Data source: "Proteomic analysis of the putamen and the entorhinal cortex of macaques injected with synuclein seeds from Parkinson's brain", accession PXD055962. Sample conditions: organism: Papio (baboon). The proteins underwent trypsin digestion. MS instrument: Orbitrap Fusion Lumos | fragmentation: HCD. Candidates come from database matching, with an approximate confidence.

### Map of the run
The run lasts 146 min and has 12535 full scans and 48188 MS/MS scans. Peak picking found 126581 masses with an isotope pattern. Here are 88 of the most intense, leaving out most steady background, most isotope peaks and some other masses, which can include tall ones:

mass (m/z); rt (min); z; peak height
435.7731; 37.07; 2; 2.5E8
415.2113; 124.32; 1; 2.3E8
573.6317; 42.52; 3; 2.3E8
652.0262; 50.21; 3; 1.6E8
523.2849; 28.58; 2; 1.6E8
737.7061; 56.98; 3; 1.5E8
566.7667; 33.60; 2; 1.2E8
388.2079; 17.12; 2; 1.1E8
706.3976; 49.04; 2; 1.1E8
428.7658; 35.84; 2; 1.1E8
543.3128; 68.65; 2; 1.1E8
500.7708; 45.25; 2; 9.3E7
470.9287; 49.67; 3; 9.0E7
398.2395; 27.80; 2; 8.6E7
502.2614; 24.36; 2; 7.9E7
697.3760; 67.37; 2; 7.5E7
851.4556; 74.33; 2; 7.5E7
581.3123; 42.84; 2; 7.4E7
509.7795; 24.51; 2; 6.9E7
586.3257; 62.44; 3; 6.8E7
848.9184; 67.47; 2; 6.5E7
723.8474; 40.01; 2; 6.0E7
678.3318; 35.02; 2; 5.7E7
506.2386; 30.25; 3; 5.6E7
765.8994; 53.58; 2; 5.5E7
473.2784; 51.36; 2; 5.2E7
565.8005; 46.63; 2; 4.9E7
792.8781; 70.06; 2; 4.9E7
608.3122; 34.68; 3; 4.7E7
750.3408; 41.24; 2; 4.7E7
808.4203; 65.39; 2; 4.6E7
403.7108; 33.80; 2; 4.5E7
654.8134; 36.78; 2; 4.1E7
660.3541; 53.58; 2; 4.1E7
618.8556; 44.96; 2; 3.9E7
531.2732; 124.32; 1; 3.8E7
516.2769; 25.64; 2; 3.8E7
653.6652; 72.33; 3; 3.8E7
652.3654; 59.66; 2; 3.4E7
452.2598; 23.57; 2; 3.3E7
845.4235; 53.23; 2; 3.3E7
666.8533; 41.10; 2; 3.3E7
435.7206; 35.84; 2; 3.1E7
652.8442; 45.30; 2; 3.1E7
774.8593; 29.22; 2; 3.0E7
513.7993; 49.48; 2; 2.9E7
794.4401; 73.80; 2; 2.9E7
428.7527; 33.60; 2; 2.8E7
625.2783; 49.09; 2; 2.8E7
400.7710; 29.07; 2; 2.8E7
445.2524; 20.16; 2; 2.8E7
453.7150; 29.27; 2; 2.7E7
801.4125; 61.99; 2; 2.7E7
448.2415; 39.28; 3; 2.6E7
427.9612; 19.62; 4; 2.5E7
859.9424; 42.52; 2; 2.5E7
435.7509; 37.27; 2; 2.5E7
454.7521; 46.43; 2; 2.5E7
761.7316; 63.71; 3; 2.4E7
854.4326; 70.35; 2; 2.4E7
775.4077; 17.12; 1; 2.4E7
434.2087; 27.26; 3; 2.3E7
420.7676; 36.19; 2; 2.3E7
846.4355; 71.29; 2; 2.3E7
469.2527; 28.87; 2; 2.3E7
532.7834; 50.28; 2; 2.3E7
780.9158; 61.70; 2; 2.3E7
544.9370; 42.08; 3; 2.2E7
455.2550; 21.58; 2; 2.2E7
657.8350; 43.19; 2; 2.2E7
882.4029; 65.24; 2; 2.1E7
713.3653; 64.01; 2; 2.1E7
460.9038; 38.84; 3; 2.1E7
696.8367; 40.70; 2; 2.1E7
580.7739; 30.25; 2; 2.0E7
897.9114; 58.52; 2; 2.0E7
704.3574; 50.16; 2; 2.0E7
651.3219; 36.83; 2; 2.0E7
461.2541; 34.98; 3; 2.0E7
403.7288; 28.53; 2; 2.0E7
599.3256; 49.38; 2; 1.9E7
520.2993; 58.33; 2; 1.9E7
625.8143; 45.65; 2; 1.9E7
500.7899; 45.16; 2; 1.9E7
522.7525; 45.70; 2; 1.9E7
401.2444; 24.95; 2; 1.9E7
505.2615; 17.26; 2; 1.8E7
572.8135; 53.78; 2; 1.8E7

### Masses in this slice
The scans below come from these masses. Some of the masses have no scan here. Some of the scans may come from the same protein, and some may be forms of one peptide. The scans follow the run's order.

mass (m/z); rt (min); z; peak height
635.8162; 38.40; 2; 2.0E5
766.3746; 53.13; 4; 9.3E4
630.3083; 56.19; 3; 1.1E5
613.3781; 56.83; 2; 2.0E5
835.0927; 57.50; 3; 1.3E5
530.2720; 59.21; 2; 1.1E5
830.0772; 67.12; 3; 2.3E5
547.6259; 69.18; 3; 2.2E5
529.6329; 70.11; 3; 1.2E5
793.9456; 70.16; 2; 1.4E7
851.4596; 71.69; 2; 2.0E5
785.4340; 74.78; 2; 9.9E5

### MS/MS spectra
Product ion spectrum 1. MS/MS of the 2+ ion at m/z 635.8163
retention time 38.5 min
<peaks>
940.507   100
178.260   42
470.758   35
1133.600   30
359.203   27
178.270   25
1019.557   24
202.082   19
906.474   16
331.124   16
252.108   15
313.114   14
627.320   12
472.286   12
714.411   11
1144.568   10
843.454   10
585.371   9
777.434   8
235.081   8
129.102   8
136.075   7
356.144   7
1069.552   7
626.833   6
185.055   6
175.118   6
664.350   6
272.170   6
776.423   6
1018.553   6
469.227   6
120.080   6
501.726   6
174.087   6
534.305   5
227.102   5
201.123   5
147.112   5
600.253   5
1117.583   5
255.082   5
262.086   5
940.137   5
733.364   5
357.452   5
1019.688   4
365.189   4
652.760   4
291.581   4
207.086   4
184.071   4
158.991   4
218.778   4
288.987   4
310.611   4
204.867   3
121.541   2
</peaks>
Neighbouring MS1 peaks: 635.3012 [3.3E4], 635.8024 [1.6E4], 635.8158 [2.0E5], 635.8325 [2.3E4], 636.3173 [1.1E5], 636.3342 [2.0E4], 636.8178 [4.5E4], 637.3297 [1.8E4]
Peak identities: 175.12 -> y1 +R; 359.20 -> y3 +PS; 472.29 -> y4 +I; 585.37 -> y5 +I; 714.41 -> y6 +E; 843.45 -> y7 +E; 940.51 -> y8 +P; 470.76 -> y8++; 1069.55 -> y9 +E; 202.08 -> b2 +NS; 331.12 -> b3 +E; 184.07 -> b2-H2O; 185.06 -> b2-NH3; 313.11 -> b3-H2O; 174.09 -> a2; 227.10 -> internal-EP; 356.14 -> internal-EPE; 469.23 -> internal-PEEI
Rank 1: NSEPEEIIPSR
Conf.: 0.99
From: Tyrosine--tRNA ligase (YARS1, A0A096N3E1, Papio anubis)
Apparently also in the isolation window: HNIEIEYVPR (2+, m/z 635.33): 252.11 -> b2; 272.17 -> y2; 365.19 -> b3; 534.31 -> y4; 776.42 -> y6; 1018.55 -> y8

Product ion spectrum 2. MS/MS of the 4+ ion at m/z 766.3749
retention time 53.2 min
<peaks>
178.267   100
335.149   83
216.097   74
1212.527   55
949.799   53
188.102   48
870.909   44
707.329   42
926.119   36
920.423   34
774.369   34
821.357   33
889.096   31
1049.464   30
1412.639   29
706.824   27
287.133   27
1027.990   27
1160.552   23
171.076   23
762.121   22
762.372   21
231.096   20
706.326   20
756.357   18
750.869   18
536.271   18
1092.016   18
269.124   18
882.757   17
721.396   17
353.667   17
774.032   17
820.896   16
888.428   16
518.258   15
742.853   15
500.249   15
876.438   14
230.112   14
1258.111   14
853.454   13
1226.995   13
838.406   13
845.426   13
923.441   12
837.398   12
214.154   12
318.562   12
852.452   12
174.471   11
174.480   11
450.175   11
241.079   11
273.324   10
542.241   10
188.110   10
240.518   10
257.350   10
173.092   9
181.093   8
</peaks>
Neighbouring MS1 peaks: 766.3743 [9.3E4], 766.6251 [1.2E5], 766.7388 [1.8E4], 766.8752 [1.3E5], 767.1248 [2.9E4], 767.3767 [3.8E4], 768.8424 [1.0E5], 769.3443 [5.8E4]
Peak identities: 335.15 -> y2 +C[Carbamidomethyl]R; 450.18 -> y3 +D; 706.33 -> y5 +KQ; 353.67 -> y5++; 821.36 -> y6 +D; 920.42 -> y7 +V; 1049.46 -> y8 +E; 1212.53 -> y9 +Y; 1412.64 -> y11 +SI; 706.82 -> y11++; 756.36 -> y12++ +V; 870.91 -> y14++ +TQ; 1027.99 -> y17++ +NSI; 1092.02 -> y18++ +Q; 1160.55 -> y19++ +H; 774.03 -> y19+++; 888.43 -> y22+++ +ETL; 926.12 -> y23+++ +L; 949.80 -> y24+++ +A; 216.10 -> b2 +NT; 287.13 -> b3 +A; 269.12 -> b3-H2O; 188.10 -> a2; 762.12 -> parent-NH3++++; 173.09 -> internal-TA; 230.11 -> internal-TQ; 231.10 -> internal-ET; 707.33 -> y11++ iso1; 762.37 -> parent-NH3++++ iso1; 774.37 -> y19+++ iso1
Rank 1: NTALETLHQNSITQVSIYEVDKQDC[Carbamidomethyl]R
Conf.: 0.99
From: Actin-related protein 2/3 complex subunit (ARPC1A, A0A2I3M6S4, Papio anubis)

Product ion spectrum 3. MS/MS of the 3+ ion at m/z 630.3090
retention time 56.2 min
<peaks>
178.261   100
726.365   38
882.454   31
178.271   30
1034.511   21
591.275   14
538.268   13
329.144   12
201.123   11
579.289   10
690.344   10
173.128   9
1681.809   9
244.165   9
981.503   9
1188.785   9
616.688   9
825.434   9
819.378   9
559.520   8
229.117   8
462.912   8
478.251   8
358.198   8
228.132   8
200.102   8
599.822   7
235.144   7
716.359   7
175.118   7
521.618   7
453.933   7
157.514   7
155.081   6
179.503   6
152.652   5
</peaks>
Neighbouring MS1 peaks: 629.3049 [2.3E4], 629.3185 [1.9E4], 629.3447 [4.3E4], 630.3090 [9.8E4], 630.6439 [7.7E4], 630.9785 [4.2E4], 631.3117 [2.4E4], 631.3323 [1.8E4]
Peak identities: 478.25 -> y4; 726.37 -> y6 +FT; 825.43 -> y7 +V; 882.45 -> y8 +G; 200.10 -> b3 +AGA; 329.14 -> b4 +E; 591.28 -> b6 +YV; 690.34 -> b7 +V
Rank 1: AGAEYVVESTGVFTTTEK
Conf.: 0.99
From: Glyceraldehyde-3-phosphate dehydrogenase (A0A096NGN6, Papio anubis)

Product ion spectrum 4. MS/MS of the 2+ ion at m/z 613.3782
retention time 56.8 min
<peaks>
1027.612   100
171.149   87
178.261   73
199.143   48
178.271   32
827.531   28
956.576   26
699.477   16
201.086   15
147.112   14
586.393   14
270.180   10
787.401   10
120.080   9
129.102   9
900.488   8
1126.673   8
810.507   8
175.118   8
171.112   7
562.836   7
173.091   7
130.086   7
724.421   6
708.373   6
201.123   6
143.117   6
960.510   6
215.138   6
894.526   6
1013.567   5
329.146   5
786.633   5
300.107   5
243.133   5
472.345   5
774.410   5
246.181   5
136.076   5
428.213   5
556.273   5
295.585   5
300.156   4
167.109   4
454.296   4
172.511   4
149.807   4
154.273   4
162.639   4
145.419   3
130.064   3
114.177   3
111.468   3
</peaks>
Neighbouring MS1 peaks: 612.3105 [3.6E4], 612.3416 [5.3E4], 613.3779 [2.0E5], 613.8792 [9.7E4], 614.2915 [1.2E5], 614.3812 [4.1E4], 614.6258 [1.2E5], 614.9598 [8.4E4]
Peak identities: 147.11 -> y1 +K; 246.18 -> y2 +V; 472.35 -> y4 +LL; 586.39 -> y5 +N; 699.48 -> y6 +L; 827.53 -> y7 +Q; 956.58 -> y8 +E; 1027.61 -> y9 +A; 1126.67 -> y10 +V; 199.14 -> b2 +VV; 270.18 -> b3 +A; 129.10 -> y1-H2O; 130.09 -> y1-NH3; 810.51 -> y7-NH3; 171.15 -> a2; 143.12 -> internal-VA-CO; 171.11 -> internal-VA; 173.09 -> internal-AE-CO; 201.09 -> internal-AE; 300.16 -> internal-VAE; 329.15 -> internal-AEQ; 428.21 -> internal-VAEQ
Rank 1: VVAEQLNLLVK
Conf.: 0.99
From: Mannose-6-phosphate isomerase (MPI, A0A096NMS2, Papio anubis)

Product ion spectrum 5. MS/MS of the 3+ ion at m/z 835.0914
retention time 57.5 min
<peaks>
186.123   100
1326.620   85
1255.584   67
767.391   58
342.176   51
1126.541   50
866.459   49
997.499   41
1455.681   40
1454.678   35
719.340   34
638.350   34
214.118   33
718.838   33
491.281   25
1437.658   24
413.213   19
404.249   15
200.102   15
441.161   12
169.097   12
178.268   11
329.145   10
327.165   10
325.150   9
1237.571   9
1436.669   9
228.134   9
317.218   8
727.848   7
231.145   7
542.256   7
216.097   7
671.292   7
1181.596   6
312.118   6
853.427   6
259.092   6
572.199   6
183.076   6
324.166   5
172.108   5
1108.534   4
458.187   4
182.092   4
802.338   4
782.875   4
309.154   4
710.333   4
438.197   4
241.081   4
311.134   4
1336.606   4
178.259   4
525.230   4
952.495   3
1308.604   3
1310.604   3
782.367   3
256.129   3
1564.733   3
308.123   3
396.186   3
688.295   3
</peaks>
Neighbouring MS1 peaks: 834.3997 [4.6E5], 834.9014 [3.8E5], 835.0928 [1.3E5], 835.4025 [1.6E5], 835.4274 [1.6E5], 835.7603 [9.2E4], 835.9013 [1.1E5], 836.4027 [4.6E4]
Peak identities: 853.43 -> y7; 952.50 -> y8 +V; 1181.60 -> y10 +TQ; 216.10 -> b2 +NT
Rank 1: NTALETLHQNSITQVSIYEVDK
Conf.: 0.60
From: Actin-related protein 2/3 complex subunit (ARPC1A, A0A2I3M6S4, Papio anubis), if the peptide is right
Apparently also in the isolation window: NVQAEEMVEFSSGLK (2+, m/z 834.40): 214.12 -> b2; 317.22 -> y3; 342.18 -> b3; 404.25 -> y4; 413.21 -> b4; 491.28 -> y5; 542.26 -> b5; 638.35 -> y6; 767.39 -> y7; 802.34 -> b7; 866.46 -> y8; 997.50 -> y9; 1126.54 -> y10; 1255.58 -> y11; 1326.62 -> y12; 1454.68 -> y13

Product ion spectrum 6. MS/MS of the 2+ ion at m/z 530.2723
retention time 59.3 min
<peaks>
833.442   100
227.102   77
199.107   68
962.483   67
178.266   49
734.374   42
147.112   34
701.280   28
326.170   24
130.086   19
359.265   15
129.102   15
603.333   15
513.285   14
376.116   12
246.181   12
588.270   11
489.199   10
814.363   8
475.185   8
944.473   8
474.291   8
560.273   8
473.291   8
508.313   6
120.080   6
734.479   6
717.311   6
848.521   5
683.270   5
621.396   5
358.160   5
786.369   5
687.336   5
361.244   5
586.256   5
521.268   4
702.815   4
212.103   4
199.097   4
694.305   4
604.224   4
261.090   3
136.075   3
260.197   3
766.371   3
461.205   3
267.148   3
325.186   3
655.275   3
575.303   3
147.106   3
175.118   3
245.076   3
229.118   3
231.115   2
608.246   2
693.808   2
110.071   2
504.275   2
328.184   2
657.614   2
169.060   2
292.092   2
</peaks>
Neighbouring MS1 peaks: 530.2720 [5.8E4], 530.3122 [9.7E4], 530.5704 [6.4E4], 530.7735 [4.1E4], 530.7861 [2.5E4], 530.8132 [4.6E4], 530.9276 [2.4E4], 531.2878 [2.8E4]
Peak identities: -
Rank 1: unassigned

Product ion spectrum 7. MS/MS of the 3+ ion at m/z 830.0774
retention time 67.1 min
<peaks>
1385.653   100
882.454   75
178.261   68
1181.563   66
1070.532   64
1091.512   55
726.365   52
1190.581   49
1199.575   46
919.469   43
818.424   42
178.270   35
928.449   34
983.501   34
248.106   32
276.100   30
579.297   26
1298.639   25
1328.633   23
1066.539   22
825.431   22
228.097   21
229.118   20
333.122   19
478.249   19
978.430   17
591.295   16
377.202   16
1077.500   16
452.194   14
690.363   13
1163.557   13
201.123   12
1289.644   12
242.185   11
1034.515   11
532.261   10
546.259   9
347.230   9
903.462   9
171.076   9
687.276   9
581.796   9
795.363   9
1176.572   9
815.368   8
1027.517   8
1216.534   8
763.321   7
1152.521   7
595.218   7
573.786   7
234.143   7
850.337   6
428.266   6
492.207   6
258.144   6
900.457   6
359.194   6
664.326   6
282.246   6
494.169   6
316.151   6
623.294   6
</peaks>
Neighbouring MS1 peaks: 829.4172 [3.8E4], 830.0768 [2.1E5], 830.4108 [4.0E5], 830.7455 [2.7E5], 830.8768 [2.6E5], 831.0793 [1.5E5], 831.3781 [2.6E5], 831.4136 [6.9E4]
Relative to scan 3, this peptide measures about 599.31 Da heavier. Recurring here: scan 3's y4, y6, y7 and y8. Moved by the same mass: that scan's b4 to 928.45 (b9 here), b6 to 1190.58 (b11 here), b7 to 1289.64 (b12 here).
Peak identities: 377.20 -> y3 +TEK; 478.25 -> y4 +T; 579.30 -> y5 +T; 726.37 -> y6 +F; 825.43 -> y7 +V; 882.45 -> y8 +G; 983.50 -> y9 +T; 1070.53 -> y10 +S; 1199.58 -> y11 +E; 1298.64 -> y12 +V; 242.19 -> b2 +IK; 428.27 -> b3 +W; 928.45 -> b9; 1091.51 -> b10 +Y; 546.26 -> b10++; 1190.58 -> b11 +V; 1289.64 -> b12 +V; 258.14 -> y2-H2O; 359.19 -> y3-H2O; 1181.56 -> y11-H2O; 234.14 -> b4-H2O++; 900.46 -> a9; 201.12 -> internal-VE-CO; 229.12 -> internal-VE; 316.15 -> internal-VES
Rank 1: IKWGDAGAEYVVESTGVFTTTEK
Conf.: 0.99
From: Glyceraldehyde-3-phosphate dehydrogenase (A0A096NGN6, Papio anubis)

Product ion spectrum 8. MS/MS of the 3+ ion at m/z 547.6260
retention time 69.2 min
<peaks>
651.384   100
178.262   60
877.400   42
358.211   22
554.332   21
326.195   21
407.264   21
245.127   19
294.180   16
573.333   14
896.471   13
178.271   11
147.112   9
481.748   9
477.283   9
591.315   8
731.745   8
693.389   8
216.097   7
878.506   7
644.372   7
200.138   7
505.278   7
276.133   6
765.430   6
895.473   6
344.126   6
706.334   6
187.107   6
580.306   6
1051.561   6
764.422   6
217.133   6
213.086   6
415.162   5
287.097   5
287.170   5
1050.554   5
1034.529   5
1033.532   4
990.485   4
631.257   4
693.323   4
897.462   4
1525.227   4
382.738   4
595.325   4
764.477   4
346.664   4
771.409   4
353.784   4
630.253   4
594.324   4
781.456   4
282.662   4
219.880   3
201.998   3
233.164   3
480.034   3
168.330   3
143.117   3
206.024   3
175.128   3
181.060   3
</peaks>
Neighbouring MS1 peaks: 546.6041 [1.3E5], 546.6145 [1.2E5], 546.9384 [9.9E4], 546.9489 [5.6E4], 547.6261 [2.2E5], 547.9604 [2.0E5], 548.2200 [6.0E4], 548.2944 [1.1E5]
Peak identities: 147.11 -> y1 +K; 294.18 -> y2 +F; 407.26 -> y3 +L; 554.33 -> y4 +F; 651.38 -> y5 +P; 326.20 -> y5++; 382.74 -> y6++ +L; 878.51 -> y7 +N; 1050.55 -> y9 +N[Deamidated]G; 771.41 -> y13++; 591.32 -> b5; 706.33 -> b6 +N[Deamidated]; 877.40 -> b8 +GN; 990.49 -> b9 +L; 1033.53 -> y9-NH3; 217.13 -> internal-PF-CO; 245.13 -> internal-PF; 287.10 -> internal-N[Deamidated]GN; 358.21 -> internal-LPF; 505.28 -> internal-PFLF; 1034.53 -> y9-NH3 iso1; 1051.56 -> y9 iso1
Rank 1: VKDTFN[Deamidated]GNLPFLFK
Conf.: 0.98
From: Mannose-6-phosphate isomerase (MPI, A0A096NMS2, Papio anubis)

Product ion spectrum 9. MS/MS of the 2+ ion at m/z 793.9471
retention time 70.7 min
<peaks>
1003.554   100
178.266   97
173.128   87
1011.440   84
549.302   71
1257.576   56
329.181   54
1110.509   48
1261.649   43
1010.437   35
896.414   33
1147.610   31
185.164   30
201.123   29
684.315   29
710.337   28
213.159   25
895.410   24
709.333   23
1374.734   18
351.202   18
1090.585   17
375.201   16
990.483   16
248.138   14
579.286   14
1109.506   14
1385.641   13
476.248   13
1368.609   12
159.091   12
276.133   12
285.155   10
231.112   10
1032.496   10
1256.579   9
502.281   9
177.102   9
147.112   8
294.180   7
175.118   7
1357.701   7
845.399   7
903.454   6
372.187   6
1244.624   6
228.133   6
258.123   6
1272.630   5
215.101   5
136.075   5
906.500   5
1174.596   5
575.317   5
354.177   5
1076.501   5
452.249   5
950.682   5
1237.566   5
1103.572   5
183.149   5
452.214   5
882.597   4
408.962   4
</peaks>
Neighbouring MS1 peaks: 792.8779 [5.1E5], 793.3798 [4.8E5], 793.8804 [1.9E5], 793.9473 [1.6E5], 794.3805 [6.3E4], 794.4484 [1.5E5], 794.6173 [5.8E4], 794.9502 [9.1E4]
Peak identities: 175.12 -> y1 +R; 579.29 -> y4 +FQE; 906.50 -> y7 +ITI; 1003.55 -> y8 +P; 502.28 -> y8++; 1090.59 -> y9 +S; 1147.61 -> y10 +G; 1261.65 -> y11 +N; 1374.73 -> y12 +I; 213.16 -> b2 +LV; 1244.62 -> y11-NH3; 1357.70 -> y12-NH3; 185.16 -> a2; 285.16 -> internal-ING; 372.19 -> internal-INGS
Rank 1: LVINGSPITIFQER
Conf.: 0.99
From: Glyceraldehyde-3-phosphate dehydrogenase (A0A096NGN6, Papio anubis)
Apparently also in the isolation window: SIQFVDWC[Carbamidomethyl]PTGFK (2+, m/z 792.88): 147.11 -> y1; 201.12 -> b2; 294.18 -> y2; 329.18 -> b3; 351.20 -> y3; 452.25 -> y4; 476.25 -> b4; 549.30 -> y5; 575.32 -> b5; 709.33 -> y6; 895.41 -> y7; 1010.44 -> y8; 1109.51 -> y9; 1256.58 -> y10

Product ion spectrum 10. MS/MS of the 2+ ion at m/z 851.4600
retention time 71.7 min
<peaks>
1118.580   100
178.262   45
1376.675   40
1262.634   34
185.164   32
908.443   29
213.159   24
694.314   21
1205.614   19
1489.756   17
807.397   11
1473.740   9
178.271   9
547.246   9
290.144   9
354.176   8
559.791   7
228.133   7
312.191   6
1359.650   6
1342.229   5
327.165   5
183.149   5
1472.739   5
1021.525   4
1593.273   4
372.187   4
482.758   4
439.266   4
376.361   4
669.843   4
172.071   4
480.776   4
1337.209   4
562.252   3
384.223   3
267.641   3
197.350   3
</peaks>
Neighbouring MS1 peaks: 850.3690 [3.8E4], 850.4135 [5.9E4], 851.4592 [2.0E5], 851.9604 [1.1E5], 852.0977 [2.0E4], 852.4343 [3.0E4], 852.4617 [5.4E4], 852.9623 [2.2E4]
Against scan 9, this peptide measures about 115.03 Da heavier. Recurring here: that scan's b2. Moved by the same mass, divided by the ion's charge: scan 9's y1 to 290.14 (y2 here), y4 to 694.31 (y5 here), y7 to 1021.53 (y8 here), y8 to 1118.58 (y9 here), y8++ to 559.79 (y9++ here).
Peak identities: 290.14 -> y2 +RD; 547.25 -> y4 +QE; 694.31 -> y5 +F; 807.40 -> y6 +I; 908.44 -> y7 +T; 1021.53 -> y8 +I; 1118.58 -> y9 +P; 559.79 -> y9++; 1205.61 -> y10 +S; 1262.63 -> y11 +G; 1376.68 -> y12 +N; 1489.76 -> y13 +I; 213.16 -> b2 +LV; 1359.65 -> y12-NH3; 1472.74 -> y13-NH3; 185.16 -> a2; 172.07 -> internal-NG; 228.13 -> internal-IN; 312.19 -> internal-PIT; 372.19 -> internal-INGS; 384.22 -> internal-VING
Rank 1: LVINGSPITIFQERD
Conf.: 0.99
From: Glyceraldehyde-3-phosphate dehydrogenase (A0A096NGN6, Papio anubis)

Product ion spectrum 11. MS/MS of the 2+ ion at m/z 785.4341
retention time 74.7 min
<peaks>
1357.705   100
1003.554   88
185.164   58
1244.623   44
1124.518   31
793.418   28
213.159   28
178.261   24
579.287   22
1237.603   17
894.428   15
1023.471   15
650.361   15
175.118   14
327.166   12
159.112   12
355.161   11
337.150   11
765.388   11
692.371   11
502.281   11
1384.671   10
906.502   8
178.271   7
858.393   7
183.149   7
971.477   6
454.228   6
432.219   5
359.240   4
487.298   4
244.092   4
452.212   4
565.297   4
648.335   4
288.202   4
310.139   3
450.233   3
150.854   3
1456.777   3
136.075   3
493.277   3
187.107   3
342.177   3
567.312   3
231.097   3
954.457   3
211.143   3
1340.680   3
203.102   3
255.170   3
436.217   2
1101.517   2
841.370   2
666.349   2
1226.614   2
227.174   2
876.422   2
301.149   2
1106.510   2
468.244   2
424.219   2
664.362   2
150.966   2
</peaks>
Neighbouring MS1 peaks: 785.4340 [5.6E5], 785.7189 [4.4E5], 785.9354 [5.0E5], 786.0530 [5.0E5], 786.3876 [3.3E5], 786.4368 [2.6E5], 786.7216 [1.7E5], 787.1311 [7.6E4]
Relative to scan 9, the neutral mass is about 17.03 Da lighter. Shared peaks include scan 9's b2, y1, y4, y7, y8 and y8++. Moved by the same mass: that scan's y11 to 1244.62, y12 to 1357.71.
Peak identities: 175.12 -> y1 +R; 432.22 -> y3 +QE; 579.29 -> y4 +F; 692.37 -> y5 +I; 793.42 -> y6 +T; 906.50 -> y7 +I; 1003.55 -> y8 +P; 502.28 -> y8++; 1244.62 -> y11 +N[Ammonia-loss]GS; 1357.71 -> y12 +I; 1456.78 -> y13 +V; 213.16 -> b2 +LV; 567.31 -> b6; 664.36 -> b7 +P; 493.28 -> y8-H2O++; 565.30 -> y10-H2O++; 1226.61 -> y11-H2O; 1340.68 -> y12-NH3; 185.16 -> a2; 183.15 -> internal-PI-CO; 211.14 -> internal-PI; 355.16 -> internal-IN[Ammonia-loss]GS
Rank 1: LVIN[Ammonia-loss]GSPITIFQER
Conf.: 0.70
From: Glyceraldehyde-3-phosphate dehydrogenase (A0A096NGN6, Papio anubis), if the peptide is right

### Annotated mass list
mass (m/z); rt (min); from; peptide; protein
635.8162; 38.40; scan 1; NSEPEEIIPSR; YARS1
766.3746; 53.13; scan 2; NTALETLHQNSITQVSIYEVDKQDC[Carbamidomethyl]R; ARPC1A
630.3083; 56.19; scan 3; AGAEYVVESTGVFTTTEK; Glyceraldehyde-3-phosphate dehydrogenase (A0A096NGN6)
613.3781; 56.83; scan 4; VVAEQLNLLVK; MPI
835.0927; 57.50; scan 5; NTALETLHQNSITQVSIYEVDK (uncertain); ARPC1A, if the peptide is right
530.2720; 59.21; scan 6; not assigned; -
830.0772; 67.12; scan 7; IKWGDAGAEYVVESTGVFTTTEK; Glyceraldehyde-3-phosphate dehydrogenase (A0A096NGN6)
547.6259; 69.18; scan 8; VKDTFN[Deamidated]GNLPFLFK; MPI
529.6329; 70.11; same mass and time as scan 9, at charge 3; LVINGSPITIFQER; Glyceraldehyde-3-phosphate dehydrogenase (A0A096NGN6)
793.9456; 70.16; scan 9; LVINGSPITIFQER; Glyceraldehyde-3-phosphate dehydrogenase (A0A096NGN6)
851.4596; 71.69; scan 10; LVINGSPITIFQERD; Glyceraldehyde-3-phosphate dehydrogenase (A0A096NGN6)
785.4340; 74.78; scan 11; LVIN[Ammonia-loss]GSPITIFQER (uncertain); Glyceraldehyde-3-phosphate dehydrogenase (A0A096NGN6), if the peptide is right

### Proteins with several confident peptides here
- Scans 3, 7, 9 and 10: 4 peptides of Glyceraldehyde-3-phosphate dehydrogenase (A0A096NGN6, Papio anubis). These scans cover residues 67-81 and 85-107 of its 335 residues. Scan 11 may belong here too.
- Scans 4 and 8: 2 peptides of Mannose-6-phosphate isomerase (MPI, A0A096NMS2, Papio anubis). These scans cover residues 88-101 and 210-220 of its 425 residues.